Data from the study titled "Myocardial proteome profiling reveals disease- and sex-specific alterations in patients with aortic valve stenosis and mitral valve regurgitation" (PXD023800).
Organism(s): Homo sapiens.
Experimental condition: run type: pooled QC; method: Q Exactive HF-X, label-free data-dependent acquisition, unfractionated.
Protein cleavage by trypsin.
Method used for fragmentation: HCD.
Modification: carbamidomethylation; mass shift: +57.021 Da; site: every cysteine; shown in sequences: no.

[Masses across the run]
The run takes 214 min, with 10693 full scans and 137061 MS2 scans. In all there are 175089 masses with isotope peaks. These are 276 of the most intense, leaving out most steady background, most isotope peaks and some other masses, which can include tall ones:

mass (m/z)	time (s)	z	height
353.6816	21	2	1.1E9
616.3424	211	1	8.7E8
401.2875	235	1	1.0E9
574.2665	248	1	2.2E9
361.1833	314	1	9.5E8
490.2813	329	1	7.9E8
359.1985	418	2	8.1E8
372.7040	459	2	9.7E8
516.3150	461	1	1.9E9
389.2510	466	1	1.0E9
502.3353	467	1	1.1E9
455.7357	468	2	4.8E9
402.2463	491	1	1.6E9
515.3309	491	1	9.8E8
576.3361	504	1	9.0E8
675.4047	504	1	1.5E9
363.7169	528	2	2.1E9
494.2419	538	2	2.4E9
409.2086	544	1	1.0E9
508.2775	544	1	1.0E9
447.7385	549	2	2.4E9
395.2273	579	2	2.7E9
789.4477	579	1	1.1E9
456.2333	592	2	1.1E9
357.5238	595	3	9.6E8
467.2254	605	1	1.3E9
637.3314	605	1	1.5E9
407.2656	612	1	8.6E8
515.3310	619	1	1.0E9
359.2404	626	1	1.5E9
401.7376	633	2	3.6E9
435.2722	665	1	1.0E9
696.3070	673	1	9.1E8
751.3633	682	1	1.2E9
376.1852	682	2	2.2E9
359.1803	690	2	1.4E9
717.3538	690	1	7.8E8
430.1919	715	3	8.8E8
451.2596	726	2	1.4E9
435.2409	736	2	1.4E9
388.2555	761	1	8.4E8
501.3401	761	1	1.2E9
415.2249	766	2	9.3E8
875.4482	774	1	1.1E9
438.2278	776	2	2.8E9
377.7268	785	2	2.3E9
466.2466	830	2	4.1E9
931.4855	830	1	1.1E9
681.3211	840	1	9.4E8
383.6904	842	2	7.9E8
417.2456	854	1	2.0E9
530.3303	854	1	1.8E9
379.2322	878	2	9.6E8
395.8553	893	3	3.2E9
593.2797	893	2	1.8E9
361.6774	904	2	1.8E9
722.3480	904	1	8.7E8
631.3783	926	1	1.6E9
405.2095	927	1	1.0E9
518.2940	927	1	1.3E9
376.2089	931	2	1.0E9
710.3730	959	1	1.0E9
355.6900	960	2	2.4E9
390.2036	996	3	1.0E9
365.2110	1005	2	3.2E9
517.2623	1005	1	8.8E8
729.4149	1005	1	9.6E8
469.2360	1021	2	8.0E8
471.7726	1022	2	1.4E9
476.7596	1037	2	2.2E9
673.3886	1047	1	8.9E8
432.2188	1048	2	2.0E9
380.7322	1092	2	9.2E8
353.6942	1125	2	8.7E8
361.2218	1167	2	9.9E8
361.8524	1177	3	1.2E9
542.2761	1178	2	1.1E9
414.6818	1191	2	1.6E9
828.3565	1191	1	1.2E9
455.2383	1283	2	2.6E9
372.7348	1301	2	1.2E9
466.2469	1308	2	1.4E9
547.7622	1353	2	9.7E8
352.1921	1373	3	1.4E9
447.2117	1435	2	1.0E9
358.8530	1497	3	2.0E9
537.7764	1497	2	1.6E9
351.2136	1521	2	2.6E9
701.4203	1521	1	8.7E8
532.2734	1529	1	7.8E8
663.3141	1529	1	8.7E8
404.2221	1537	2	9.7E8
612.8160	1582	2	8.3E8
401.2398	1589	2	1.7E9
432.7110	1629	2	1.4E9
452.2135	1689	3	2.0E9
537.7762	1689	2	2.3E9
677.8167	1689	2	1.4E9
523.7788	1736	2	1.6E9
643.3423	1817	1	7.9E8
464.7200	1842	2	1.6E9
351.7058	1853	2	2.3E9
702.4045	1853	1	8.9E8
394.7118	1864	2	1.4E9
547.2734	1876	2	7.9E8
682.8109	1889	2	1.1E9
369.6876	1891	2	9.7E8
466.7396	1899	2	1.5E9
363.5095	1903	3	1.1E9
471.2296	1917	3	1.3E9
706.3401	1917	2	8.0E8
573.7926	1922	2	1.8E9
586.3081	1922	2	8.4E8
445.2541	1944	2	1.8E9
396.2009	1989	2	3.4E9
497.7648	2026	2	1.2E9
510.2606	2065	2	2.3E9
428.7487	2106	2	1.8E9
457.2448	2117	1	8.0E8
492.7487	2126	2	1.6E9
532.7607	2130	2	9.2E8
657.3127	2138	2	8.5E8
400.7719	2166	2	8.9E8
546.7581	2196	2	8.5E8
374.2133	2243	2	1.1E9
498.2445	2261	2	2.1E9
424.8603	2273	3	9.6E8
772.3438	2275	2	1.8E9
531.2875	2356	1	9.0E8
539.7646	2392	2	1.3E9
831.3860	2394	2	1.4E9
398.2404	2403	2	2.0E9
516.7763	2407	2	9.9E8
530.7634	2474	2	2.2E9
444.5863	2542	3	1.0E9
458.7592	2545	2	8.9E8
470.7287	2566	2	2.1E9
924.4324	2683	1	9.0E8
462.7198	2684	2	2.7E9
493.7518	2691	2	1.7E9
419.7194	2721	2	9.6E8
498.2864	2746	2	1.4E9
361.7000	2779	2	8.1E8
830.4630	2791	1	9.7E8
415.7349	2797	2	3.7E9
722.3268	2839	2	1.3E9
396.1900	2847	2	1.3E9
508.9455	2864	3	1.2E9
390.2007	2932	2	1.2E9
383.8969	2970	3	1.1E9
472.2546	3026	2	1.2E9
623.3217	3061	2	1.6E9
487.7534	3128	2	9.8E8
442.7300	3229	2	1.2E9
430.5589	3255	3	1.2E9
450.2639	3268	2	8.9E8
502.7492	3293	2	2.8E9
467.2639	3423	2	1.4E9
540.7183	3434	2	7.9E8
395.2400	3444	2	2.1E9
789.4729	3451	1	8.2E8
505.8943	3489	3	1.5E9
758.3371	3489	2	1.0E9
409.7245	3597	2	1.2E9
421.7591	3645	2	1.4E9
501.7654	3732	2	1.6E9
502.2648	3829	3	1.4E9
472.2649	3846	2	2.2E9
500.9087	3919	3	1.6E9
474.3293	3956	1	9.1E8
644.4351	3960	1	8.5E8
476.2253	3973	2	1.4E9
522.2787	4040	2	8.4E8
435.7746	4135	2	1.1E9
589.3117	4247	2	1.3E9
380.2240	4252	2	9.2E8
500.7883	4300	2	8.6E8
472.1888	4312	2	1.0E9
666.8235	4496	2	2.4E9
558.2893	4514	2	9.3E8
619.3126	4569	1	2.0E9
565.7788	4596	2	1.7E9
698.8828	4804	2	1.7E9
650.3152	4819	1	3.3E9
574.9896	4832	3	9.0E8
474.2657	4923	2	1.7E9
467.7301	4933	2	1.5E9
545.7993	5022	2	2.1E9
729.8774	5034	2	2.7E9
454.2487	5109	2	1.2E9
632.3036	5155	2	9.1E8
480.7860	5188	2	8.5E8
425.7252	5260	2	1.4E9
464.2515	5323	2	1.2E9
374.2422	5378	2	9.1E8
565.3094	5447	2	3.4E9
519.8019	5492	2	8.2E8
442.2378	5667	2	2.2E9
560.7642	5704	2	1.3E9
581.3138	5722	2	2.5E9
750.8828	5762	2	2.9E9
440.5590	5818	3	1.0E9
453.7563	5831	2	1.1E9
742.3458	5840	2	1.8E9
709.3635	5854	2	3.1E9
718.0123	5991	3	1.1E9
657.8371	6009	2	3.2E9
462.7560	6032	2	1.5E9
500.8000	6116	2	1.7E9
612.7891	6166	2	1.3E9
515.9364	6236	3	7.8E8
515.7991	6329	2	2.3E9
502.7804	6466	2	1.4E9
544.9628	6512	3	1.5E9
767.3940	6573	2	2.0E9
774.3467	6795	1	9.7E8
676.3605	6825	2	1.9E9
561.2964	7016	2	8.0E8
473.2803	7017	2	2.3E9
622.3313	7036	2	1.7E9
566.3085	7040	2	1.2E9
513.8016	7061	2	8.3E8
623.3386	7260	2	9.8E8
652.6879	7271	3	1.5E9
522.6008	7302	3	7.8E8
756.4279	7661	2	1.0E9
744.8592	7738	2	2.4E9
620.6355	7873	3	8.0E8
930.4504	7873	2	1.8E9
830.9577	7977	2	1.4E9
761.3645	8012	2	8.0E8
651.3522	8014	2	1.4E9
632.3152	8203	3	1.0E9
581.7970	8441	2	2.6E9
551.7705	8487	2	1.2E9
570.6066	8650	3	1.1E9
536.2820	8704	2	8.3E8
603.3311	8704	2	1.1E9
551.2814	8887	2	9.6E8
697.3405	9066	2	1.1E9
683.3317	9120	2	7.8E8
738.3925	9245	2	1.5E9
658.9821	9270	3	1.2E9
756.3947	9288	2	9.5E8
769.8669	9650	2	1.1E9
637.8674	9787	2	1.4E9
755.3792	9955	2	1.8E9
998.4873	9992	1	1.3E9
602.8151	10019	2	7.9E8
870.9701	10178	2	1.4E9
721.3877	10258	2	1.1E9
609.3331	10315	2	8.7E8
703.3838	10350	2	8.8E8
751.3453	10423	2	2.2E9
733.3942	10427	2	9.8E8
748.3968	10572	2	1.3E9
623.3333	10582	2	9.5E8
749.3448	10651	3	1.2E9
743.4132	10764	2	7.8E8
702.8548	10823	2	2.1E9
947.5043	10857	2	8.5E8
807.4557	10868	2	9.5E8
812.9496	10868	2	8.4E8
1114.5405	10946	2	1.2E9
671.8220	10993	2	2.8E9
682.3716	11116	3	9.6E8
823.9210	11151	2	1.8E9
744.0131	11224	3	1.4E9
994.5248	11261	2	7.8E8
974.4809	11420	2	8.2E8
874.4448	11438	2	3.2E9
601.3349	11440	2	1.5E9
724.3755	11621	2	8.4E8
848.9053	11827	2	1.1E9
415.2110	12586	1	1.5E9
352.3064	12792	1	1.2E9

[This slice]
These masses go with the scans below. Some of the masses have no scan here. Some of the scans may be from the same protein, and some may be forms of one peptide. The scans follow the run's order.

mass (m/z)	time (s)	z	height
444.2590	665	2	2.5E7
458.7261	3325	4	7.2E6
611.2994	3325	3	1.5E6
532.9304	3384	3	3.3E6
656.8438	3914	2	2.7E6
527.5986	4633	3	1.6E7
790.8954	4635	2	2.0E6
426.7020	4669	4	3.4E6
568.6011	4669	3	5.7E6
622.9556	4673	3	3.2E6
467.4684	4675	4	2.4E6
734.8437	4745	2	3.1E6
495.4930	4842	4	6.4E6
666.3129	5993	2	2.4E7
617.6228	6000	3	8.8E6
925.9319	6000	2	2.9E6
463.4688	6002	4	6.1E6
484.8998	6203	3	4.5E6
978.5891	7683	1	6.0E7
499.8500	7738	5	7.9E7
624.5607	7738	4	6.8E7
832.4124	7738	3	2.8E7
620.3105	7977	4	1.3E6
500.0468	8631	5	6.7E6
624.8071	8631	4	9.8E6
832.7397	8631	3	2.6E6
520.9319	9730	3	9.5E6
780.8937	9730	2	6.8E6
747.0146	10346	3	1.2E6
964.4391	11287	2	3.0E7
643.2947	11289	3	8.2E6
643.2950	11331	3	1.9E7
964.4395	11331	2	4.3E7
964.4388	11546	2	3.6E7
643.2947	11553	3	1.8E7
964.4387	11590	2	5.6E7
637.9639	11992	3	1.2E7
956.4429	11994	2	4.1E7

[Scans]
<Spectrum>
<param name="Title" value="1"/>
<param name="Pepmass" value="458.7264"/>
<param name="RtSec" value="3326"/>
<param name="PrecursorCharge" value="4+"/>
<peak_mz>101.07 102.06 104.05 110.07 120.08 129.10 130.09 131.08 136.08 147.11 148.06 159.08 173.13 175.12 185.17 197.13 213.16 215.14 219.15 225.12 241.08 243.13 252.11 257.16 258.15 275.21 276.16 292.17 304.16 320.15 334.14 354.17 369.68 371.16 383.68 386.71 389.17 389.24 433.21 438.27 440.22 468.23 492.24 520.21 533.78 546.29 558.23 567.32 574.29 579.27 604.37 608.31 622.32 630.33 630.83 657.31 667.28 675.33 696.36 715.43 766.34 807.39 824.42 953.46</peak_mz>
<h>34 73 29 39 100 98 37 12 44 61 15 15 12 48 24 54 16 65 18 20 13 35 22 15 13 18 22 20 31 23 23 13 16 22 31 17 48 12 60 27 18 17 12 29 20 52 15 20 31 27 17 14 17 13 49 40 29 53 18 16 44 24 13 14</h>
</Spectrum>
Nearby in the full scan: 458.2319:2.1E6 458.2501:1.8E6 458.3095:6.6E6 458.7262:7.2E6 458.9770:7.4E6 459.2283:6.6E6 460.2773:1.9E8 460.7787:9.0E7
Shortlist:
- NHHMFVLEQEEYKK, 0.99
Fragment annotation:
- 101.07: immonium Q
- 102.06: immonium E
- 104.05: immonium M
- 110.07: immonium H
- 120.08: immonium F
- 129.10: y1-H2O
- 130.09: y1-NH3
- 136.08: immonium Y
- 147.11: y1
- 252.11: b2
- 275.21: y2
- 334.14: b5^2+
- 371.16: b3-H2O
- 383.68: b6^2+
- 389.17: b3
- 438.27: y3
- 440.22: b7^2+
- 468.23: y7-H2O^2+
- 520.21: b4
- 533.78: y8^2+
- 567.32: y4
- 667.28: b5
- 696.36: y5
- 766.34: b6
- 807.39: y6-NH3
- 824.42: y6
- 953.46: y7

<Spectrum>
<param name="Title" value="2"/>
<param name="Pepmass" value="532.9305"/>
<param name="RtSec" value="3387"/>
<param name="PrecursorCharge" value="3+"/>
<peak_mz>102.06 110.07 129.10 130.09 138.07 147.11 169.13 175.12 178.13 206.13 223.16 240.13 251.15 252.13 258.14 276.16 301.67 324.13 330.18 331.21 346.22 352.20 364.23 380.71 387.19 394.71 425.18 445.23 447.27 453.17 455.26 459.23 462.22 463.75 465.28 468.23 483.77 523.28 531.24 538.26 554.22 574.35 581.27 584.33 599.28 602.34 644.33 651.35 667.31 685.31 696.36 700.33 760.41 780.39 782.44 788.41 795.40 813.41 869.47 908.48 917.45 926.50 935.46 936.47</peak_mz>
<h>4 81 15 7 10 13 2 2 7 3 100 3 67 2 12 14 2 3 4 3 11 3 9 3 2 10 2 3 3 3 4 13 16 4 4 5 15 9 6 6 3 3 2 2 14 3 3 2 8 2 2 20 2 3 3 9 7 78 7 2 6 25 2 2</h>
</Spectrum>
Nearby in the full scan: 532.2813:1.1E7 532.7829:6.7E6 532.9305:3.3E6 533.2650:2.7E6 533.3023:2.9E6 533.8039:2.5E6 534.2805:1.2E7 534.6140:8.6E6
Against scan 1, the neutral mass is about 235.11 Da lighter. The peaks in common include scan 1's y1 and y5. Moved by the same mass: that scan's b6 to 531.24 (b4 here).
Shortlist:
- HM[Oxidation]FVLEQEEYKK, 0.55
- other, 0.45
Fragment annotation:
- 102.06: immonium E
- 110.07: immonium H
- 129.10: y1-H2O
- 130.09: y1-NH3
- 147.11: y1
- 387.19: b6^2+
- 468.23: y7-H2O^2+
- 531.24: b4
- 644.33: b5
- 696.36: y5

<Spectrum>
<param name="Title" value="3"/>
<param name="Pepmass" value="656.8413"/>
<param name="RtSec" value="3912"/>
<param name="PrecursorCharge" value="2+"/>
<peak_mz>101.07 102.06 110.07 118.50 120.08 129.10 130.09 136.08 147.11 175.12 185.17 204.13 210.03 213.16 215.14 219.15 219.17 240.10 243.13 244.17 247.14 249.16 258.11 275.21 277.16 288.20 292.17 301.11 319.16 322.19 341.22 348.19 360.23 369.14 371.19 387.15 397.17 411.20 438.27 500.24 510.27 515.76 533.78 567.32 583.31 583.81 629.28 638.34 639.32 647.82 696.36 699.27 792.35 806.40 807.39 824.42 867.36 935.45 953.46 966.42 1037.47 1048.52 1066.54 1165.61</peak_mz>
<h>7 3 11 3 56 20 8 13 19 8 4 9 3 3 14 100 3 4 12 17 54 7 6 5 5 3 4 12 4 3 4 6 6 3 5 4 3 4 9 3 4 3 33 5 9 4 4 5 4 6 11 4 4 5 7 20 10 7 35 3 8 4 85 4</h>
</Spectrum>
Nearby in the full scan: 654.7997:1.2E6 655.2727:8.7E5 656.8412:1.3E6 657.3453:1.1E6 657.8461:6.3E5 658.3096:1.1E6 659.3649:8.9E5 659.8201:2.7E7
Compared with scan 1, the neutral mass is about 519.21 Da lighter. Recurring here: scan 1's y1, y2, y3, y4, y5, y6, y7 and y8^2+.
Shortlist:
- FVLEQEEYKK, 0.99
Fragment annotation:
- 101.07: immonium Q
- 102.06: immonium E
- 120.08: immonium F
- 129.10: y1-H2O
- 130.09: y1-NH3
- 136.08: immonium Y
- 147.11: y1
- 185.17: internal-VL-CO
- 213.16: internal-VL
- 215.14: internal-LE-CO
- 219.15: a2
- 240.10: internal-EQ-H2O
- 243.13: internal-LE
- 247.14: b2
- 258.11: internal-EQ
- 275.21: y2
- 292.17: internal-YK
- 360.23: b3
- 369.14: internal-EQE-H2O
- 371.19: internal-LEQ
- 387.15: internal-EQE
- 438.27: y3
- 500.24: internal-LEQE
- 533.78: y8^2+
- 567.32: y4
- 583.31: y9^2+
- 696.36: y5
- 806.40: y6-H2O
- 807.39: y6-NH3
- 824.42: y6
- 935.45: y7-H2O
- 953.46: y7
- 1066.54: y8
- 1165.61: y9

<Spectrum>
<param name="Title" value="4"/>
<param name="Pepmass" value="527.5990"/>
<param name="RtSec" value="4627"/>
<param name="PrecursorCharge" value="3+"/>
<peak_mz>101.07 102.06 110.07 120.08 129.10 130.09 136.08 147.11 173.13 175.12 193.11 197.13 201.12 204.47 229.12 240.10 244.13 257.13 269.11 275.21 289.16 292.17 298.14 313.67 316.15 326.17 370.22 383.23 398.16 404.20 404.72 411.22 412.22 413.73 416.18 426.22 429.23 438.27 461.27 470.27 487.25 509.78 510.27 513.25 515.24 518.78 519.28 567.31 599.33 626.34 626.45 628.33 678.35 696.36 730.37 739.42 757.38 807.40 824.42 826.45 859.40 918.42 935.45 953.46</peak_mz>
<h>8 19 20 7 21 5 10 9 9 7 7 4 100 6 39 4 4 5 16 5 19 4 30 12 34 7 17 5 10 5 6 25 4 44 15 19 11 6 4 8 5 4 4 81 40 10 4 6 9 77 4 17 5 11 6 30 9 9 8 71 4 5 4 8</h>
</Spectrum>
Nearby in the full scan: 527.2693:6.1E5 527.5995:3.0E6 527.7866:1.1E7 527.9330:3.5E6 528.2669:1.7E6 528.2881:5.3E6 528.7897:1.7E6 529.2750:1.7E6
Relative to scan 1, the neutral mass is about 251.10 Da lighter. Recurring here: that scan's y1, y2, y3, y4, y5, y6 and y7. Shifted by that mass: that scan's b4 to 269.11 (b2 here), b5 to 416.18 (b3 here), b6 to 515.24 (b4 here).
Shortlist:
- HMFVLEQEEYKK, 0.99
Fragment annotation:
- 101.07: immonium Q
- 102.06: immonium E
- 110.07: immonium H
- 120.08: immonium F
- 129.10: y1-H2O
- 130.09: y1-NH3
- 136.08: immonium Y
- 147.11: y1
- 269.11: b2
- 275.21: y2
- 398.16: b3-H2O
- 404.20: y6-NH3^2+
- 416.18: b3
- 438.27: y3
- 487.25: a4
- 515.24: b4
- 567.31: y4
- 628.33: b5
- 678.35: y5-H2O
- 696.36: y5
- 757.38: b6
- 807.40: y6-NH3
- 824.42: y6
- 935.45: y7-H2O
- 953.46: y7

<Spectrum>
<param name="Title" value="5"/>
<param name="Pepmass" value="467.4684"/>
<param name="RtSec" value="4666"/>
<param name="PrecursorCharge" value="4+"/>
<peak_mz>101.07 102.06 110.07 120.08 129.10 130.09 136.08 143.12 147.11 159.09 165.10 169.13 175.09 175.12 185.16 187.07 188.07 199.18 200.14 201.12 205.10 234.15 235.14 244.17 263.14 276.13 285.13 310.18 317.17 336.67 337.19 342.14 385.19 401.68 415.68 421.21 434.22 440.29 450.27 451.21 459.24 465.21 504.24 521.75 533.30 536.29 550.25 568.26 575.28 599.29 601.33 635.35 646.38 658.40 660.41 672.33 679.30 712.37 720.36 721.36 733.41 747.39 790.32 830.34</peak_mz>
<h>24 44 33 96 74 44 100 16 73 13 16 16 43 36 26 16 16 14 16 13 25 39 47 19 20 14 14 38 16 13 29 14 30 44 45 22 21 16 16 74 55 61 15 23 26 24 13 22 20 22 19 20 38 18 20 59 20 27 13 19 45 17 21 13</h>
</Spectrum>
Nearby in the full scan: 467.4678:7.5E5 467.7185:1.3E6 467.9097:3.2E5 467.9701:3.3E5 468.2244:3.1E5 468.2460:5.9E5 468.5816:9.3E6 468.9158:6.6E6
Shortlist:
- FNHHM[Oxidation]FVLEQEEYK, 0.90
Fragment annotation:
- 101.07: immonium Q
- 102.06: immonium E
- 110.07: immonium H
- 120.08: immonium F
- 129.10: y1-H2O
- 130.09: y1-NH3
- 136.08: immonium Y
- 147.11: y1
- 310.18: y2
- 342.14: b5^2+
- 415.68: b6^2+
- 421.21: y3-H2O
- 465.21: b7^2+
- 521.75: b8^2+
- 550.25: y4-H2O
- 568.26: y4
- 679.30: y5-NH3
- 830.34: b6

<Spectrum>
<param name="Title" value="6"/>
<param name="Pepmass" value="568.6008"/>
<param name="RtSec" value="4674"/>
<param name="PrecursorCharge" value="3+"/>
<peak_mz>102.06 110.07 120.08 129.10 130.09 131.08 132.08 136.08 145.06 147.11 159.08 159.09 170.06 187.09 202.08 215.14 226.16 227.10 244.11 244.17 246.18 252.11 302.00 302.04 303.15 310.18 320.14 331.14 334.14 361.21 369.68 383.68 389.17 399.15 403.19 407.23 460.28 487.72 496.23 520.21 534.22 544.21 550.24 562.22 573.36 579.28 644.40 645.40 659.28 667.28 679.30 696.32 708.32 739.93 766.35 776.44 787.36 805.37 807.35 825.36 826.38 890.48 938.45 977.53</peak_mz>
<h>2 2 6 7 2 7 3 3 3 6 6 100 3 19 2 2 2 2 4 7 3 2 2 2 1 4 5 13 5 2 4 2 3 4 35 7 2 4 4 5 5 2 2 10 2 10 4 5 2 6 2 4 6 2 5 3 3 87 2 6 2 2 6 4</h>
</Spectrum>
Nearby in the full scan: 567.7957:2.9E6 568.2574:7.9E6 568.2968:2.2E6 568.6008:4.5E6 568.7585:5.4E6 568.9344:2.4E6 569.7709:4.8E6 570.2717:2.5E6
Relative to scan 1, this peptide measures about 128.10 Da lighter. Shared peaks include scan 1's b2, b3, b4, b5, b5^2+, b6, b6^2+ and y1. Shifted by that mass: scan 1's y3 to 310.18 (y2 here), y6 to 696.32 (y5 here), y7 to 825.36 (y6 here).
Shortlist:
- NHHMFVLEQEEYK, 0.99
Fragment annotation:
- 102.06: immonium E
- 110.07: immonium H
- 120.08: immonium F
- 129.10: y1-H2O
- 130.09: y1-NH3
- 136.08: immonium Y
- 147.11: y1
- 252.11: b2
- 310.18: y2
- 334.14: b5^2+
- 383.68: b6^2+
- 389.17: b3
- 496.23: b8-NH3^2+
- 520.21: b4
- 667.28: b5
- 679.30: y5-NH3
- 696.32: y5
- 766.35: b6
- 807.35: y6-H2O
- 825.36: y6
- 938.45: y7

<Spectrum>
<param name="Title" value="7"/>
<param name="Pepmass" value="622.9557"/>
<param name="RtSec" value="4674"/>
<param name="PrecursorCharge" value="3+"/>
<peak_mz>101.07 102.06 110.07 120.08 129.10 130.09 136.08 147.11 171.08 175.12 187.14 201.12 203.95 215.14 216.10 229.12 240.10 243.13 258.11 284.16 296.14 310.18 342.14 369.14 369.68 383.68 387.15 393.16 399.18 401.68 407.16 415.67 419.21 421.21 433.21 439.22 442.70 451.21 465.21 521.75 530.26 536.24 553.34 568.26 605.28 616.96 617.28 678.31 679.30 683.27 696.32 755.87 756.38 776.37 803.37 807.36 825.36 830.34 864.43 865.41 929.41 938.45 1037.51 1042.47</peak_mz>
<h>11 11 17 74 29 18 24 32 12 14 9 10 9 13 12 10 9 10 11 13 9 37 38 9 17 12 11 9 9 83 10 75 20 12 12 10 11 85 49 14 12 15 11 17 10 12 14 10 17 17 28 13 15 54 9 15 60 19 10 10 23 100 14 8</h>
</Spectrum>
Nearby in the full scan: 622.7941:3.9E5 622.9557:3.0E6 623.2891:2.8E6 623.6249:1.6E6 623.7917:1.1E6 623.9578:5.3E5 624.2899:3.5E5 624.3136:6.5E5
Same neutral mass as scan 5, at another charge and at about the same time. The peaks in common include scan 5's b5^2+, b6, b6^2+, b7^2+, b8^2+, y1, y2 and y4.
Shortlist:
- FNHHM[Oxidation]FVLEQEEYK, 0.99
Fragment annotation:
- 101.07: immonium Q
- 102.06: immonium E
- 110.07: immonium H
- 120.08: immonium F
- 129.10: y1-H2O
- 130.09: y1-NH3
- 136.08: immonium Y
- 147.11: y1
- 215.14: internal-LE-CO
- 240.10: internal-EQ-H2O
- 243.13: internal-LE
- 258.11: internal-EQ
- 310.18: y2
- 342.14: b5^2+
- 387.15: internal-EQE
- 399.18: b3
- 407.16: b6-NH3^2+
- 415.67: b6^2+
- 421.21: y3-H2O
- 439.22: y3
- 465.21: b7^2+
- 521.75: b8^2+
- 536.24: b4
- 568.26: y4
- 616.96: prec-H2O^3+
- 617.28: prec-NH3^3+
- 678.31: y5-H2O
- 679.30: y5-NH3
- 683.27: b5
- 696.32: y5
- 803.37: y12^2+
- 807.36: y6-H2O
- 825.36: y6
- 830.34: b6
- 865.41: b7-CH4SO
- 929.41: b7
- 938.45: y7
- 1037.51: y8

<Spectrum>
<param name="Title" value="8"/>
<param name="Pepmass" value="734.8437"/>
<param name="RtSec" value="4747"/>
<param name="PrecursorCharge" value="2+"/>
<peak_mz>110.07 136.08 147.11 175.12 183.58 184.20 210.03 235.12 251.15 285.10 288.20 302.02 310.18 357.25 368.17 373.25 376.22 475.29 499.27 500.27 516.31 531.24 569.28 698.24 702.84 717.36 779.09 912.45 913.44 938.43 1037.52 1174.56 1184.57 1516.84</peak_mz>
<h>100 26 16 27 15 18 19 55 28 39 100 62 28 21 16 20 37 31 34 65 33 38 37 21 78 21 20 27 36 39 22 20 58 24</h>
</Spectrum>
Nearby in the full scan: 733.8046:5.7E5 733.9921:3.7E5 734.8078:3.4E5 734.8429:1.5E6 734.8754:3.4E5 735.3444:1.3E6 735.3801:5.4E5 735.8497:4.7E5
Against scan 7, this peptide measures about 398.17 Da lighter. Recurring here: that scan's y1, y2, y7 and y8. Moved by the same mass: scan 7's b5 to 285.10 (b2 here), b7 to 531.24 (b4 here).
Shortlist:
- HM[Oxidation]FVLEQEEYK, 0.98
Fragment annotation:
- 110.07: immonium H
- 136.08: immonium Y
- 147.11: y1
- 285.10: b2
- 310.18: y2
- 368.17: b3-CH4SO
- 531.24: b4
- 702.84: prec-CH4SO^2+
- 938.43: y7
- 1037.52: y8
- 1184.57: y9

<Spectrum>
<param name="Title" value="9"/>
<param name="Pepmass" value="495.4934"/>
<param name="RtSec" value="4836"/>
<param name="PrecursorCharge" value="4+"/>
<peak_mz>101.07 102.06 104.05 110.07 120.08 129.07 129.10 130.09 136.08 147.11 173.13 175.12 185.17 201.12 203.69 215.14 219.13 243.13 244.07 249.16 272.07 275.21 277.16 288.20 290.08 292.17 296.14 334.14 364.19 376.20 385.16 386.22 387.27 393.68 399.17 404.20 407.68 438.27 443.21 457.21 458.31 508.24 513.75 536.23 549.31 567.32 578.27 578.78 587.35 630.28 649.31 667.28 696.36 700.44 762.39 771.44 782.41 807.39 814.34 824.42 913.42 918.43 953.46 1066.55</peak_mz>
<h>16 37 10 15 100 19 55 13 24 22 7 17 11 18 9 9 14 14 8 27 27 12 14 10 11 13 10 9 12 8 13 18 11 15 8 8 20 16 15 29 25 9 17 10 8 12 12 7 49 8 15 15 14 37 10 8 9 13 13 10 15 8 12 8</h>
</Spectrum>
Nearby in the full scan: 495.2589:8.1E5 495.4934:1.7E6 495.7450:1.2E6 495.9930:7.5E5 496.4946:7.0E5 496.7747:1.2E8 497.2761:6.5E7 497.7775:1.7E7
Compared with scan 1, the neutral mass is about 147.07 Da heavier. Shared peaks include scan 1's y1, y2, y3, y4, y5, y6 and y7. Moved by the same mass, divided by the ion's charge: that scan's b2 to 399.17 (b3 here), b3 to 536.23 (b4 here), b4 to 667.28 (b5 here), b5 to 814.34 (b6 here), b5^2+ to 407.68 (b6^2+ here).
Shortlist:
- FNHHMFVLEQEEYKK, 0.99
Fragment annotation:
- 101.07: immonium Q
- 102.06: immonium E
- 104.05: immonium M
- 110.07: immonium H
- 120.08: immonium F
- 129.10: y1-H2O
- 130.09: y1-NH3
- 136.08: immonium Y
- 147.11: y1
- 215.14: internal-LE-CO
- 243.13: internal-LE
- 275.21: y2
- 292.17: internal-YK
- 334.14: b5^2+
- 399.17: b3
- 404.20: y6-NH3^2+
- 407.68: b6^2+
- 438.27: y3
- 457.21: b7^2+
- 508.24: a4
- 513.75: b8^2+
- 536.23: b4
- 549.31: y4-H2O
- 567.32: y4
- 578.27: b9^2+
- 667.28: b5
- 696.36: y5
- 807.39: y6-NH3
- 814.34: b6
- 824.42: y6
- 913.42: b7
- 953.46: y7
- 1066.55: y8

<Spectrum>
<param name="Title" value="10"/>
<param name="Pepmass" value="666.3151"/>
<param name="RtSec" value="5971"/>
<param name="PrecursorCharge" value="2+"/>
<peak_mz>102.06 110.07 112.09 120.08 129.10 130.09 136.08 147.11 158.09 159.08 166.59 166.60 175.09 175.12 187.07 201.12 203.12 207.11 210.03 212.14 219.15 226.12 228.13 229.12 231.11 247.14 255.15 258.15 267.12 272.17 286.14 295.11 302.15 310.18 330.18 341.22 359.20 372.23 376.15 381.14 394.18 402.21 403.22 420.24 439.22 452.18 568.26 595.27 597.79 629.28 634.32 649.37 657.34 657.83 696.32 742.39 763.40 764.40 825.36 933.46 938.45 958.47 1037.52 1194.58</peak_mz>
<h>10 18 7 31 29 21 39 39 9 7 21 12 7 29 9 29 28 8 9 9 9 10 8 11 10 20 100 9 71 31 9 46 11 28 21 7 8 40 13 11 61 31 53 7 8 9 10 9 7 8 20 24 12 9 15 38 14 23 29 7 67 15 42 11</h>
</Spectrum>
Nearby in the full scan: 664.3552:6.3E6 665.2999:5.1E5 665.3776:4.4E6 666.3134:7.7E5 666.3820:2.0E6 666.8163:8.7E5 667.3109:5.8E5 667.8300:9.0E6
Relative to scan 8, the neutral mass is about 137.06 Da lighter. Recurring here: that scan's y1, y2, y7 and y8. Shifted by that mass: that scan's b4 to 394.18 (b3 here).
Shortlist:
- M[Oxidation]FVLEQEEYK, 0.99
Fragment annotation:
- 102.06: immonium E
- 120.08: immonium F
- 129.10: y1-H2O
- 130.09: y1-NH3
- 136.08: immonium Y
- 147.11: y1
- 231.11: b2-CH4SO
- 267.12: a2
- 295.11: b2
- 310.18: y2
- 330.18: b3-CH4SO
- 394.18: b3
- 439.22: y3
- 568.26: y4
- 696.32: y5
- 825.36: y6
- 938.45: y7
- 1037.52: y8

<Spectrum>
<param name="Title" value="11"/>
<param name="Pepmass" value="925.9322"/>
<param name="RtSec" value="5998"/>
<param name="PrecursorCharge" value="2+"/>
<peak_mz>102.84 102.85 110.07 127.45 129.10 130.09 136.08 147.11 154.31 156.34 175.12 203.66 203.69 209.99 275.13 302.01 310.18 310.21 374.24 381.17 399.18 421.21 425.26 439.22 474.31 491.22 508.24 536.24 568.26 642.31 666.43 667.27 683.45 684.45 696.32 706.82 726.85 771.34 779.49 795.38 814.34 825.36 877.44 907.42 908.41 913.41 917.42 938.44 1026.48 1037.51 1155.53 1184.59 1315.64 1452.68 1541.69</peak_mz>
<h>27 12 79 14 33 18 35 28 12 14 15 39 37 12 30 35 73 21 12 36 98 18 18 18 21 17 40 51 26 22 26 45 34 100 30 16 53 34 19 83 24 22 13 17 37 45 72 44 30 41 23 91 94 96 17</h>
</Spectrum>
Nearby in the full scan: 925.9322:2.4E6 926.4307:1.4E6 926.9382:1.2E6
Against scan 5, the neutral mass is about 15.99 Da lighter. Shared peaks include that scan's y1, y2 and y4. Shifted by that mass: that scan's b6 to 814.34.
Shortlist:
- FNHHMFVLEQEEYK, 0.99
Fragment annotation:
- 110.07: immonium H
- 129.10: y1-H2O
- 130.09: y1-NH3
- 136.08: immonium Y
- 147.11: y1
- 275.13: internal-HH
- 310.18: y2
- 381.17: b3-H2O
- 399.18: b3
- 421.21: y3-H2O
- 439.22: y3
- 508.24: a4
- 536.24: b4
- 568.26: y4
- 642.31: b10^2+
- 667.27: b5
- 696.32: y5
- 706.82: b11^2+
- 726.85: y11^2+
- 771.34: b12^2+
- 795.38: y12^2+
- 814.34: b6
- 825.36: y6
- 913.41: b7
- 917.42: prec-NH3^2+
- 938.44: y7
- 1026.48: b8
- 1037.51: y8
- 1155.53: b9
- 1184.59: y9
- 1315.64: y10
- 1452.68: y11
- 1541.69: b12

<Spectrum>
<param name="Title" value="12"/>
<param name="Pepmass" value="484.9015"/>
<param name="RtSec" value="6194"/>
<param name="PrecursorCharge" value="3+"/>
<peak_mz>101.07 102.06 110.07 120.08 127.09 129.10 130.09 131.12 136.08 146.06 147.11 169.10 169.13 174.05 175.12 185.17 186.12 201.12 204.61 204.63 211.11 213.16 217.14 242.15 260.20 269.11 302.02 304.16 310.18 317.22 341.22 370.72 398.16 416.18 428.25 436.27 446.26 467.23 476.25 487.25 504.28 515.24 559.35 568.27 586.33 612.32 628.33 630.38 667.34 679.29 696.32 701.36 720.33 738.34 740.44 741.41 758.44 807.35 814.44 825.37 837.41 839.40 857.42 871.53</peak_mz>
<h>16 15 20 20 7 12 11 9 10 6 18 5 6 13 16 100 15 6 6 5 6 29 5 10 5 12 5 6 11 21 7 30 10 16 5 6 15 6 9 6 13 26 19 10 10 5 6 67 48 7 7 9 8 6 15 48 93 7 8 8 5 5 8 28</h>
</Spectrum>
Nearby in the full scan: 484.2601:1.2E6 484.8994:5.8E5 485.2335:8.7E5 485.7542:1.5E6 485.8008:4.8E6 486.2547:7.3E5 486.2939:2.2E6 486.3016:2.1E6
Compared with scan 8, this peptide measures about 15.99 Da lighter. Recurring here: that scan's y1 and y2. Moved by the same mass: scan 8's b2 to 269.11, b4 to 515.24.
Shortlist:
- HMFVLEQEEYK, 0.99
Fragment annotation:
- 101.07: immonium Q
- 102.06: immonium E
- 110.07: immonium H
- 120.08: immonium F
- 129.10: y1-H2O
- 130.09: y1-NH3
- 136.08: immonium Y
- 147.11: y1
- 211.11: y3-H2O^2+
- 269.11: b2
- 310.18: y2
- 398.16: b3-H2O
- 416.18: b3
- 487.25: a4
- 515.24: b4
- 568.27: y4
- 628.33: b5
- 679.29: y5-NH3
- 696.32: y5
- 807.35: y6-H2O
- 825.37: y6

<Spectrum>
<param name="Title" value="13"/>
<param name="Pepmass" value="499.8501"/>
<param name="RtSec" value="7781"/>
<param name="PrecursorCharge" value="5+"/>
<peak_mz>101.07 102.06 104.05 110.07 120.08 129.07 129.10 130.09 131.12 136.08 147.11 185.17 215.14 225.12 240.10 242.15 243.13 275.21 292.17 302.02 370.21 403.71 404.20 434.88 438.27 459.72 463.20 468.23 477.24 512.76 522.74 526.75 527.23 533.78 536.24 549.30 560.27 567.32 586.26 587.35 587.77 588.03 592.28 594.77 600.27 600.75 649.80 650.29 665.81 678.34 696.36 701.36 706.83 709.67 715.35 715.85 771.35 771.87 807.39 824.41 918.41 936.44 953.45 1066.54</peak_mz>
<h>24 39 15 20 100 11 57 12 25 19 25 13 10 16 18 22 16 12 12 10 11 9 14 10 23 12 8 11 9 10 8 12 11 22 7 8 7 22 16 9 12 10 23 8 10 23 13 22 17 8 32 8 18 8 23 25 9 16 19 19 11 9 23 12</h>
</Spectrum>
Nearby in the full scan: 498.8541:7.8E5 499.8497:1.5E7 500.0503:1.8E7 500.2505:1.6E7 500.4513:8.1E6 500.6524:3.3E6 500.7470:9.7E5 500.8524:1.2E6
Compared with scan 9, this peptide measures about 516.27 Da heavier. Recurring here: scan 9's y1, y2, y3, y4, y5, y6, y7 and y8. Shifted by that mass, divided by the ion's charge: scan 9's b5^2+ to 592.28 (b9^2+ here), b6^2+ to 665.81 (b10^2+ here), b7^2+ to 715.35 (b11^2+ here), b8^2+ to 771.87 (b12^2+ here).
Shortlist:
- LQQFFNHHMFVLEQEEYKK, 0.99
Fragment annotation:
- 101.07: immonium Q
- 102.06: immonium E
- 104.05: immonium M
- 110.07: immonium H
- 120.08: immonium F
- 129.10: y1-H2O
- 130.09: y1-NH3
- 136.08: immonium Y
- 147.11: y1
- 215.14: internal-LE-CO
- 225.12: b2-NH3
- 242.15: b2
- 243.13: internal-LE
- 275.21: y2
- 292.17: internal-YK
- 370.21: b3
- 403.71: y6-H2O^2+
- 404.20: y6-NH3^2+
- 438.27: y3
- 468.23: y7-H2O^2+
- 477.24: y7^2+
- 526.75: b8^2+
- 533.78: y8^2+
- 536.24: internal-FNHH
- 549.30: y4-H2O
- 567.32: y4
- 592.28: b9^2+
- 665.81: b10^2+
- 678.34: y5-H2O
- 696.36: y5
- 706.83: b11-NH3^2+
- 715.35: b11^2+
- 715.85: b11^2+ M+1
- 771.87: b12^2+
- 807.39: y6-NH3
- 824.41: y6
- 936.44: y7-NH3
- 953.45: y7
- 1066.54: y8

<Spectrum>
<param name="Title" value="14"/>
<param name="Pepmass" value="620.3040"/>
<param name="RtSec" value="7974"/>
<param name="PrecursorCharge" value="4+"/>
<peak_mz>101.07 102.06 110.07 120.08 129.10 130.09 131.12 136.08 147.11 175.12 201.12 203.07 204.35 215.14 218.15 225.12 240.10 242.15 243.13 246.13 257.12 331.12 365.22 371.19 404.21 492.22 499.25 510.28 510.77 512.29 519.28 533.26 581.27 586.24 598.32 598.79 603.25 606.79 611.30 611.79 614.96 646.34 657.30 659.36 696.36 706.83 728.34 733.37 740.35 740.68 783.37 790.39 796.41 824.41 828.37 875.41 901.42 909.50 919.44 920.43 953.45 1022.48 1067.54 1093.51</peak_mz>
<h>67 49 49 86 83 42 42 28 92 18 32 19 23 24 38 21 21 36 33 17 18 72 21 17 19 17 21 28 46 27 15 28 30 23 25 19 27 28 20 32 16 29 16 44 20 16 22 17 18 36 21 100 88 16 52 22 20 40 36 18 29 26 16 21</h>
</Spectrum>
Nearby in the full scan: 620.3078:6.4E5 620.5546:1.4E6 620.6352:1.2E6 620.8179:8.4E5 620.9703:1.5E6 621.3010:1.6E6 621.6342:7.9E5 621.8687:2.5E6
Shortlist:
- LQQFFN[Ammonia-loss]HHMFVLEQEEYKK, 0.25
- LQQ[Ammonia-loss]FFNHHMFVLEQEEYKK, 0.15
- other, 0.60
Localization is not certain.
Fragment annotation (best match):
- 101.07: immonium Q
- 102.06: immonium E
- 110.07: immonium H
- 120.08: immonium F
- 129.10: y1-H2O
- 130.09: y1-NH3
- 136.08: immonium Y
- 147.11: y1
- 225.12: b2-NH3
- 242.15: b2
- 371.19: internal-LEQ
- 646.34: b5-H2O
- 657.30: b10^2+
- 696.36: y5
- 706.83: b11^2+
- 824.41: y6

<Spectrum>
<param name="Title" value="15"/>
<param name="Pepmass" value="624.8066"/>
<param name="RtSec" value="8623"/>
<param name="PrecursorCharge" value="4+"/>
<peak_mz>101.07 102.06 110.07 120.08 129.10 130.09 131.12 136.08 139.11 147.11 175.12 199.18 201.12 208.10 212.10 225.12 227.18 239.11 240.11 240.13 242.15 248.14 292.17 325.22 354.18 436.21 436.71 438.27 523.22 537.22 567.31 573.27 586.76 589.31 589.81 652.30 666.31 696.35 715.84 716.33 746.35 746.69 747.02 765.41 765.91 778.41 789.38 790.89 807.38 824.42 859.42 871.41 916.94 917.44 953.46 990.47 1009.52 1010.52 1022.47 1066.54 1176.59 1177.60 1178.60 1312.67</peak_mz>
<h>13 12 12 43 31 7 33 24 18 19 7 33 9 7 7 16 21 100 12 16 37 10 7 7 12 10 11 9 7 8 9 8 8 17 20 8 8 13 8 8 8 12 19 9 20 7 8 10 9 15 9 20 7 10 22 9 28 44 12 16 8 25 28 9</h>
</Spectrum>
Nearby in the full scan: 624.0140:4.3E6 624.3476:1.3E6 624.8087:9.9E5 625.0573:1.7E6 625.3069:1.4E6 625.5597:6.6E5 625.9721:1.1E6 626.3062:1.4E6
Compared with scan 13, this peptide measures about 0.98 Da heavier. Shared peaks include scan 13's b2, y1, y3, y4, y5, y6, y7 and y8. Moved by the same mass, divided by the ion's charge: that scan's b10^2+ to 666.31, b11^2+ to 715.84.
Shortlist:
- LQQFFN[Deamidated]HHMFVLEQEEYKK, 0.95
Fragment annotation:
- 101.07: immonium Q
- 102.06: immonium E
- 110.07: immonium H
- 120.08: immonium F
- 129.10: y1-H2O
- 130.09: y1-NH3
- 136.08: immonium Y
- 147.11: y1
- 225.12: b2-NH3
- 242.15: b2
- 438.27: y3
- 567.31: y4
- 573.27: y13^3+
- 666.31: b10^2+
- 696.35: y5
- 715.84: b11^2+
- 716.33: b11^2+ M+1
- 790.89: y12^2+
- 807.38: y6-NH3
- 824.42: y6
- 859.42: y13^2+
- 916.94: y14^2+
- 917.44: y14^2+ M+1
- 953.46: y7
- 990.47: y15^2+
- 1066.54: y8
- 1312.67: y10

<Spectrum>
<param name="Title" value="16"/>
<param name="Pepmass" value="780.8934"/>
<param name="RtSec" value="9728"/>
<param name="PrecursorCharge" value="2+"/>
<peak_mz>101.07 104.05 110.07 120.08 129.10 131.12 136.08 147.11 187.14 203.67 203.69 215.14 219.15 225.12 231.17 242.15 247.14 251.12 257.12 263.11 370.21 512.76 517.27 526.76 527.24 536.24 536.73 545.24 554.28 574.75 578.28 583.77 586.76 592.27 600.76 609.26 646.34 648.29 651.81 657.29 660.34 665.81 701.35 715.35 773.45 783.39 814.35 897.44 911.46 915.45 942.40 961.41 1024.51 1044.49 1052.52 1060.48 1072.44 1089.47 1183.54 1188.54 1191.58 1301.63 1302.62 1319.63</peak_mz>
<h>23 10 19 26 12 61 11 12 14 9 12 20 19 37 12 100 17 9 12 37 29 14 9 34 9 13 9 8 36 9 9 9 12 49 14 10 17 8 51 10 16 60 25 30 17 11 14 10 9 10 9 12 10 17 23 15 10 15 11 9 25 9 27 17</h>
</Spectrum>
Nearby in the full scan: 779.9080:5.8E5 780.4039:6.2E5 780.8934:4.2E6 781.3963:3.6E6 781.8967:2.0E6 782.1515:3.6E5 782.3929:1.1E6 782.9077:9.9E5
Compared with scan 13, the neutral mass is about 934.44 Da lighter. Shared peaks include that scan's b2, b3, b8^2+, b9^2+, b10^2+ and b11^2+.
Shortlist:
- LQQFFNHHMFVL, 0.99
Fragment annotation:
- 101.07: immonium Q
- 104.05: immonium M
- 110.07: immonium H
- 120.08: immonium F
- 219.15: internal-FV-CO
- 225.12: b2-NH3
- 231.17: y2
- 242.15: b2
- 247.14: internal-FV
- 257.12: internal-QQ
- 370.21: b3
- 517.27: b4
- 526.76: b8^2+
- 536.24: internal-FNHH
- 583.77: b9-NH3^2+
- 592.27: b9^2+
- 646.34: y5
- 651.81: y10-NH3^2+
- 657.29: b10-NH3^2+
- 665.81: b10^2+
- 715.35: b11^2+
- 783.39: y6
- 897.44: y7
- 915.45: b7
- 1024.51: a8
- 1044.49: y8
- 1052.52: b8
- 1183.54: b9
- 1191.58: y9
- 1302.62: y10-NH3
- 1319.63: y10

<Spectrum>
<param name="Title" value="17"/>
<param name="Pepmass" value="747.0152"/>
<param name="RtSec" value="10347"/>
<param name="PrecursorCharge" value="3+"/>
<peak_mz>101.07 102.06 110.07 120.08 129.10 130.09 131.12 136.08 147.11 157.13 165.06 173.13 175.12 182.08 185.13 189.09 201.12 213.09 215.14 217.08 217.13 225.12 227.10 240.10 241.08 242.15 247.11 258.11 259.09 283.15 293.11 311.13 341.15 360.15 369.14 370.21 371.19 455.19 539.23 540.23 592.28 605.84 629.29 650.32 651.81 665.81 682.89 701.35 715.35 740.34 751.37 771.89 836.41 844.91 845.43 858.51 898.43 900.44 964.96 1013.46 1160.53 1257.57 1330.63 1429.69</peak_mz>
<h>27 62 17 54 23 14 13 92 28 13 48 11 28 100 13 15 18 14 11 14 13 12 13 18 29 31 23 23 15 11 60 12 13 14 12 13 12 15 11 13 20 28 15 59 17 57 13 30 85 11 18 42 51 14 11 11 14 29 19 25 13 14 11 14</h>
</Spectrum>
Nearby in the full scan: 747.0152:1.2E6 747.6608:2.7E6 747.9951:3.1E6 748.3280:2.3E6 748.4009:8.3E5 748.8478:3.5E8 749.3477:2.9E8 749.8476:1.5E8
Compared with scan 13, the neutral mass is about 256.19 Da lighter. The peaks in common include that scan's b2, b3, b9^2+, b10^2+, b11^2+ and b12^2+. Moved by the same mass: scan 13's y3 to 182.08 (y1 here).
Shortlist:
- LQQFFNHHMFVLEQEEY, 0.99
Fragment annotation:
- 101.07: immonium Q
- 102.06: immonium E
- 110.07: immonium H
- 120.08: immonium F
- 136.08: immonium Y
- 182.08: y1
- 225.12: b2-NH3
- 240.10: internal-EQ-H2O
- 241.08: internal-EE-H2O
- 242.15: b2
- 258.11: internal-EQ
- 259.09: internal-EE
- 293.11: y2-H2O
- 370.21: b3
- 371.19: internal-LEQ
- 592.28: b9^2+
- 665.81: b10^2+
- 715.35: b11^2+
- 771.89: b12^2+
- 836.41: b13^2+
- 900.44: b14^2+
- 964.96: b15^2+
- 1429.69: b11

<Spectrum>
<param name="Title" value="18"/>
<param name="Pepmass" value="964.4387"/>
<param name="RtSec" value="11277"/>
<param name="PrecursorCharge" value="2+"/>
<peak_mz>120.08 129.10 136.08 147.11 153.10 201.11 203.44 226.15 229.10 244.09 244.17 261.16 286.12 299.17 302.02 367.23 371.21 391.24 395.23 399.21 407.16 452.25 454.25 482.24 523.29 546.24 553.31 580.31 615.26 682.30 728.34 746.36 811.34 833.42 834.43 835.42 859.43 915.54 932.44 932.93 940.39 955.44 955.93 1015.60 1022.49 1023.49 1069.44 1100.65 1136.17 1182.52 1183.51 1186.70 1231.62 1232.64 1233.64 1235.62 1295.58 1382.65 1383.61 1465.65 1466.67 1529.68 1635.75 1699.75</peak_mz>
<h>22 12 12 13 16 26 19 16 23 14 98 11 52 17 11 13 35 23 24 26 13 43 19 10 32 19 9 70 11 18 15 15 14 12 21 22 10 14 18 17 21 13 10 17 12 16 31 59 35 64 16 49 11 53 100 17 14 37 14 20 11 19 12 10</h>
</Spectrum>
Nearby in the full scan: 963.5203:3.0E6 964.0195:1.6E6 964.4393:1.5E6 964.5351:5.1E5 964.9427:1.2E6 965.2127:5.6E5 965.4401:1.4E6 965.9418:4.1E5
Shortlist:
- PMGIM[Oxidation]SILEEECMFPK, 0.99
Fragment annotation:
- 120.08: immonium F
- 129.10: y1-H2O
- 147.11: y1
- 201.11: a2
- 226.15: y2-H2O
- 229.10: b2
- 244.17: y2
- 286.12: b3
- 371.21: a4
- 391.24: y3
- 399.21: b4
- 482.24: b5-CH4SO
- 546.24: b5
- 615.26: b6-H2O
- 682.30: y5
- 728.34: b7-H2O
- 746.36: b7
- 811.34: y6
- 859.43: b8
- 932.44: prec-CH4SO^2+
- 940.39: y7
- 955.44: prec-H2O^2+
- 955.93: prec-NH3^2+
- 1069.44: y8
- 1182.52: y9
- 1295.58: y10
- 1382.65: y11
- 1529.68: y12
- 1699.75: y14

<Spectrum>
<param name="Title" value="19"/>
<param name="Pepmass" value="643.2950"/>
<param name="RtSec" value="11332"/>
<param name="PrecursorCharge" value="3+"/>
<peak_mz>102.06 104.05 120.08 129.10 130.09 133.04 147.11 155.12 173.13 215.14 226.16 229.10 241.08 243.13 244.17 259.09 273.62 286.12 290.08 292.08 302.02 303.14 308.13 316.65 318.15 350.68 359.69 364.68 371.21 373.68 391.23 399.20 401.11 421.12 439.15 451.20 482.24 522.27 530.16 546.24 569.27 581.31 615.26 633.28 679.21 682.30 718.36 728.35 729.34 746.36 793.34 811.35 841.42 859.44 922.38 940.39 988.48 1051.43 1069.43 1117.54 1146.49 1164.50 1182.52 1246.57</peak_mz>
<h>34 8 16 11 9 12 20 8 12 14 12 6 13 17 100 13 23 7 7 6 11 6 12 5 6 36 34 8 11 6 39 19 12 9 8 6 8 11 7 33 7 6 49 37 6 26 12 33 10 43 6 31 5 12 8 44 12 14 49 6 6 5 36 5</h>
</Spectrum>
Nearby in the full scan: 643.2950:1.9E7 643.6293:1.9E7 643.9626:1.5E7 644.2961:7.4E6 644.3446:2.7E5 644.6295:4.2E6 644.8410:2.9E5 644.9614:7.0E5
The same neutral mass as scan 18, at another charge. Recurring here: scan 18's y1, y2, y3, y5, y6, y7, y8 and y9.
Shortlist:
- PMGIM[Oxidation]SILEEECMFPK, 0.99
Fragment annotation:
- 102.06: immonium E
- 104.05: immonium M
- 120.08: immonium F
- 129.10: y1-H2O
- 130.09: y1-NH3
- 133.04: immonium C(cam)
- 147.11: y1
- 215.14: internal-LE-CO
- 226.16: y2-H2O
- 229.10: b2
- 241.08: internal-EE-H2O
- 243.13: internal-LE
- 244.17: y2
- 259.09: internal-EE
- 286.12: b3
- 290.08: internal-EC
- 292.08: internal-CM
- 318.15: internal-GIM[Oxidation]
- 371.21: a4
- 391.23: y3
- 399.20: b4
- 421.12: internal-ECM
- 439.15: internal-CMF
- 482.24: b5-CH4SO
- 522.27: y4
- 546.24: b5
- 569.27: b6-CH4SO
- 615.26: b6-H2O
- 633.28: b6
- 682.30: y5
- 728.35: b7-H2O
- 746.36: b7
- 793.34: y6-H2O
- 811.35: y6
- 841.42: b8-H2O
- 859.44: b8
- 922.38: y7-H2O
- 940.39: y7
- 988.48: b9
- 1051.43: y8-H2O
- 1069.43: y8
- 1117.54: b10
- 1164.50: y9-H2O
- 1182.52: y9
- 1246.57: b11

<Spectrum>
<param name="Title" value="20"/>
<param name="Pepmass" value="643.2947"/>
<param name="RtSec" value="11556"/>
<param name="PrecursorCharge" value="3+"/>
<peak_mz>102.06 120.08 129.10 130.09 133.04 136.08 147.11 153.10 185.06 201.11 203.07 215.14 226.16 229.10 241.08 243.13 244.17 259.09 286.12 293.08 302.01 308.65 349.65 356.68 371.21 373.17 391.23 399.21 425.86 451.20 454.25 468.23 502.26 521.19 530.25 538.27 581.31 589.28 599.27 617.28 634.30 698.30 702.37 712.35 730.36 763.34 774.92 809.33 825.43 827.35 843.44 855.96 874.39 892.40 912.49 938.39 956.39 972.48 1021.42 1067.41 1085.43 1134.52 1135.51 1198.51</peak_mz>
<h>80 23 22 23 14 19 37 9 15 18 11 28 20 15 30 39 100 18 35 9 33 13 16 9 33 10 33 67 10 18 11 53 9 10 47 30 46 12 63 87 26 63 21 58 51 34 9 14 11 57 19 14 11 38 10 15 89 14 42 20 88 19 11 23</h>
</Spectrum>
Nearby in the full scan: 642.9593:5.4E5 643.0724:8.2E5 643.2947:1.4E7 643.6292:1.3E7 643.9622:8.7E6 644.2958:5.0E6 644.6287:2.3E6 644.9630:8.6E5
Same neutral mass as scan 18, in a different charge state, but 5 min later. A modification may sit on another residue here, which would move the fragments between the two sites. Shared peaks include that scan's b2, b3, b4, y1, y2 and y3.
Shortlist:
- PMGIMSILEEECM[Oxidation]FPK, 0.99
Fragment annotation:
- 102.06: immonium E
- 120.08: immonium F
- 129.10: y1-H2O
- 130.09: y1-NH3
- 133.04: immonium C(cam)
- 147.11: y1
- 201.11: a2
- 215.14: internal-LE-CO
- 226.16: y2-H2O
- 229.10: b2
- 241.08: internal-EE-H2O
- 243.13: internal-LE
- 244.17: y2
- 259.09: internal-EE
- 286.12: b3
- 349.65: y5^2+
- 371.21: a4
- 391.23: y3
- 399.21: b4
- 530.25: b5
- 538.27: y4
- 589.28: a6
- 599.27: b6-H2O
- 617.28: b6
- 634.30: y5-CH4SO
- 698.30: y5
- 702.37: a7
- 712.35: b7-H2O
- 730.36: b7
- 763.34: y6-CH4SO
- 809.33: y6-H2O
- 825.43: b8-H2O
- 827.35: y6
- 843.44: b8
- 938.39: y7-H2O
- 956.39: y7
- 1021.42: y8-CH4SO
- 1067.41: y8-H2O
- 1085.43: y8
- 1198.51: y9

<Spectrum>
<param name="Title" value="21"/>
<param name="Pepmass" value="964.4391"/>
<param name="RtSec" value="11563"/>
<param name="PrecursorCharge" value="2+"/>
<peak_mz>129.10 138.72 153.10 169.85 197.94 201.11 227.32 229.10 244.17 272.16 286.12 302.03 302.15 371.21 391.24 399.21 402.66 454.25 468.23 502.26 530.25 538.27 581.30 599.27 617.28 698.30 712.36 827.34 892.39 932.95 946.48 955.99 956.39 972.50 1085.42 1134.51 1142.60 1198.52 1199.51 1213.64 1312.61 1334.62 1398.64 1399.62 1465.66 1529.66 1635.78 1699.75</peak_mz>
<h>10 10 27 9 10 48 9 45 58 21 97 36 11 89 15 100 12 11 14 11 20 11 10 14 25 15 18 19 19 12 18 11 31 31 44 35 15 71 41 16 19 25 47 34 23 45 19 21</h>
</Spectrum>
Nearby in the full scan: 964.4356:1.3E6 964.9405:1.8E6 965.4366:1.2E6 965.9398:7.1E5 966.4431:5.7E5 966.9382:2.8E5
Same neutral mass as scan 19, at another charge, but 4 min later. A modification may sit on another residue here, which would move the fragments between the two sites. The peaks in common include scan 19's b2, b3, b4, y2 and y3.
Shortlist:
- PMGIMSILEEECM[Oxidation]FPK, 0.99
Fragment annotation:
- 129.10: y1-H2O
- 201.11: a2
- 229.10: b2
- 244.17: y2
- 286.12: b3
- 302.15: internal-MGI
- 371.21: a4
- 391.24: y3
- 399.21: b4
- 530.25: b5
- 538.27: y4
- 599.27: b6-H2O
- 617.28: b6
- 698.30: y5
- 712.36: b7-H2O
- 827.34: y6
- 892.39: y7-CH4SO
- 956.39: y7
- 972.50: b9
- 1085.42: y8
- 1134.51: y9-CH4SO
- 1198.52: y9
- 1398.64: y11
- 1529.66: y12
- 1635.78: y14-CH4SO
- 1699.75: y14

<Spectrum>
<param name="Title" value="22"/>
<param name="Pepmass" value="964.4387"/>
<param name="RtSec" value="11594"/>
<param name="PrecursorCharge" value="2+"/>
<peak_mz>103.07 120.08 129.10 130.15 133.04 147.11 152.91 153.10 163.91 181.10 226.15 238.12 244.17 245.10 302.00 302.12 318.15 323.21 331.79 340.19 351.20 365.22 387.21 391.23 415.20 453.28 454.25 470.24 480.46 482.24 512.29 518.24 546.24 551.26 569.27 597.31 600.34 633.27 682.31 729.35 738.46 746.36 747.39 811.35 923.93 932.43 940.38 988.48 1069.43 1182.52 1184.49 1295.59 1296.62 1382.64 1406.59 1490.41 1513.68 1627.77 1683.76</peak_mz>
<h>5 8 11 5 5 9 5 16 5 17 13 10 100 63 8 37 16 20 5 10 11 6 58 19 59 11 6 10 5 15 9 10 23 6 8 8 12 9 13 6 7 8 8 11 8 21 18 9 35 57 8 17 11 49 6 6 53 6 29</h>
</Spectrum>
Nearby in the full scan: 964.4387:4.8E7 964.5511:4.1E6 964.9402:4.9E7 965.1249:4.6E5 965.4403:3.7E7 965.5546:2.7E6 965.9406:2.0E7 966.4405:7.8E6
The same precursor as scan 18, but 5 min later. A modification may sit on another residue here, which would move the fragments between the two sites. The peaks in common include that scan's y3, y5, y6, y7, y8, y9, y10 and y11.
Shortlist:
- PM[Oxidation]GIMSILEEECMFPK, 0.75
- P[Oxidation]MGIMSILEEECMFPK, 0.25
Localization is not certain.
Fragment annotation (best match):
- 120.08: immonium F
- 129.10: y1-H2O
- 133.04: immonium C(cam)
- 147.11: y1
- 181.10: b2-CH4SO
- 226.15: y2-H2O
- 238.12: b3-CH4SO
- 244.17: y2
- 245.10: b2
- 302.12: b3
- 318.15: internal-M[Oxidation]GI
- 351.20: b4-CH4SO
- 387.21: a4
- 391.23: y3
- 415.20: b4
- 482.24: b5-CH4SO
- 518.24: a5
- 546.24: b5
- 569.27: b6-CH4SO
- 633.27: b6
- 682.31: y5
- 746.36: b7
- 811.35: y6
- 940.38: y7
- 988.48: b9
- 1069.43: y8
- 1182.52: y9
- 1295.59: y10
- 1382.64: y11
- 1406.59: b12
- 1513.68: y12
- 1683.76: y14

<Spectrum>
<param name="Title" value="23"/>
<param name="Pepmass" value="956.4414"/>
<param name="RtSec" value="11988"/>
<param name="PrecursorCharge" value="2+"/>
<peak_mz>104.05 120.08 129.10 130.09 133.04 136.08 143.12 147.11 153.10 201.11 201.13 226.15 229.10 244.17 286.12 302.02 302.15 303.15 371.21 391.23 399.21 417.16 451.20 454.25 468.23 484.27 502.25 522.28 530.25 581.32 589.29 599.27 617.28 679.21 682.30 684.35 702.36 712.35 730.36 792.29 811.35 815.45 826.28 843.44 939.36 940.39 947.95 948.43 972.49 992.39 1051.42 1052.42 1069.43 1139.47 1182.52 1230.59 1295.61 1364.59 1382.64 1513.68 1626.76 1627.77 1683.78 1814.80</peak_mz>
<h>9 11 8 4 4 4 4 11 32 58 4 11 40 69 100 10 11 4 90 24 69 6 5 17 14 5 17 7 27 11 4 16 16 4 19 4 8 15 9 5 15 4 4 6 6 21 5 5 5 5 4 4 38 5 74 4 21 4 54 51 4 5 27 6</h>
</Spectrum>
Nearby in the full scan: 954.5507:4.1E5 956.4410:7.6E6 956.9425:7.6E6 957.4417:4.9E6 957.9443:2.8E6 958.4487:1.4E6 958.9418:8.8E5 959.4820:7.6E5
Relative to scan 20, this peptide measures about 15.99 Da lighter. The peaks in common include scan 20's b4, b5, b6, b7, b8, y1, y2 and y3. Shifted by that mass: scan 20's y4 to 522.28, y5 to 682.30, y6 to 811.35, y7 to 940.39, y8 to 1069.43.
Shortlist:
- PMGIMSILEEECMFPK, 0.99
Fragment annotation:
- 104.05: immonium M
- 120.08: immonium F
- 129.10: y1-H2O
- 130.09: y1-NH3
- 133.04: immonium C(cam)
- 147.11: y1
- 201.11: a2
- 226.15: y2-H2O
- 229.10: b2
- 244.17: y2
- 286.12: b3
- 302.15: internal-MGI
- 371.21: a4
- 391.23: y3
- 399.21: b4
- 502.25: a5
- 522.28: y4
- 530.25: b5
- 599.27: b6-H2O
- 617.28: b6
- 682.30: y5
- 702.36: a7
- 712.35: b7-H2O
- 730.36: b7
- 811.35: y6
- 815.45: a8
- 843.44: b8
- 940.39: y7
- 972.49: b9
- 1051.42: y8-H2O
- 1052.42: y8-H2O M+1
- 1069.43: y8
- 1182.52: y9
- 1230.59: b11
- 1295.61: y10
- 1382.64: y11
- 1513.68: y12
- 1626.76: y13
- 1627.77: y13 M+1
- 1683.78: y14
- 1814.80: y15

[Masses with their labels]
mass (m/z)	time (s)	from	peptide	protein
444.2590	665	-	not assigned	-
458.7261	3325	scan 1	NHHMFVLEQEEYKK	MYH7 (or a close relative)
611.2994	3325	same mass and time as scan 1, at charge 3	NHHMFVLEQEEYKK	MYH7 (or a close relative)
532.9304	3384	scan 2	HM[Oxidation]FVLEQEEYKK (uncertain)	MYH7 (or a close relative), if the peptide is right
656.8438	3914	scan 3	FVLEQEEYKK	MYH7 (or a close relative)
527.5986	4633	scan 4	HMFVLEQEEYKK	MYH7 (or a close relative)
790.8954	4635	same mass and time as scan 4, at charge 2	HMFVLEQEEYKK	MYH7 (or a close relative)
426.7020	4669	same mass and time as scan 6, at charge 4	NHHMFVLEQEEYK	MYH7 (or a close relative)
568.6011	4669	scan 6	NHHMFVLEQEEYK	MYH7 (or a close relative)
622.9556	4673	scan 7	FNHHM[Oxidation]FVLEQEEYK	MYH7 (or a close relative)
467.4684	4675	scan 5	FNHHM[Oxidation]FVLEQEEYK	MYH7 (or a close relative)
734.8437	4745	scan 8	HM[Oxidation]FVLEQEEYK	MYH7 (or a close relative)
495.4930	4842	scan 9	FNHHMFVLEQEEYKK	MYH7 (or a close relative)
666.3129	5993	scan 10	M[Oxidation]FVLEQEEYK	MYH7 (or a close relative)
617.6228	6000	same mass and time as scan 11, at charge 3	FNHHMFVLEQEEYK	MYH7 (or a close relative)
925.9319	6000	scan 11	FNHHMFVLEQEEYK	MYH7 (or a close relative)
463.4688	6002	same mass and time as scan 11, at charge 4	FNHHMFVLEQEEYK	MYH7 (or a close relative)
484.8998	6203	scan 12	HMFVLEQEEYK	MYH7 (or a close relative)
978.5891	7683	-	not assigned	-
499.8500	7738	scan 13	LQQFFNHHMFVLEQEEYKK	MYH7 (or a close relative)
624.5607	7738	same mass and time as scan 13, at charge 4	LQQFFNHHMFVLEQEEYKK	MYH7 (or a close relative)
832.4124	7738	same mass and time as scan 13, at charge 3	LQQFFNHHMFVLEQEEYKK	MYH7 (or a close relative)
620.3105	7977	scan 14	LQQFFN[Ammonia-loss]HHMFVLEQEEYKK (only a guess)	MYH7 (or a close relative), if the peptide is right
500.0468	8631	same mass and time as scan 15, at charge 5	LQQFFN[Deamidated]HHMFVLEQEEYKK	MYH7 (or a close relative)
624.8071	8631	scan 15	LQQFFN[Deamidated]HHMFVLEQEEYKK	MYH7 (or a close relative)
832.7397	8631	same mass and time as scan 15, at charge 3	LQQFFN[Deamidated]HHMFVLEQEEYKK	MYH7 (or a close relative)
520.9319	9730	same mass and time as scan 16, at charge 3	LQQFFNHHMFVL	MYH7 (or a close relative)
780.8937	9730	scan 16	LQQFFNHHMFVL	MYH7 (or a close relative)
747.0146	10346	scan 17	LQQFFNHHMFVLEQEEY	MYH7 (or a close relative)
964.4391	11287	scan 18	PMGIM[Oxidation]SILEEECMFPK	MYH7 (or a close relative)
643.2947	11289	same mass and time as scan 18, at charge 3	PMGIM[Oxidation]SILEEECMFPK	MYH7 (or a close relative)
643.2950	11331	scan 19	PMGIM[Oxidation]SILEEECMFPK	MYH7 (or a close relative)
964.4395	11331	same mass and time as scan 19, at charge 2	PMGIM[Oxidation]SILEEECMFPK	MYH7 (or a close relative)
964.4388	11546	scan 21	PMGIMSILEEECM[Oxidation]FPK	MYH7 (or a close relative)
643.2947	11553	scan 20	PMGIMSILEEECM[Oxidation]FPK	MYH7 (or a close relative)
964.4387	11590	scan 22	PM[Oxidation]GIMSILEEECMFPK (site uncertain)	MYH7 (or a close relative)
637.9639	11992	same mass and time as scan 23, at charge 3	PMGIMSILEEECMFPK	MYH7 (or a close relative)
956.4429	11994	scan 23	PMGIMSILEEECMFPK	MYH7 (or a close relative)

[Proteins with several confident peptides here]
- Scans 1, 3, 4, 5, 6, 7, 8, 9, 10, 11, 12, 13, 15, 16, 17, 18, 19, 20, 21, 22 and 23: 12 peptides of Myosin-7 (MYH7, P12883). These scans cover residues 485-503 and 527-542 of its 1935 residues. Each could also come from a close relative. Scans 2 and 14 may belong here too.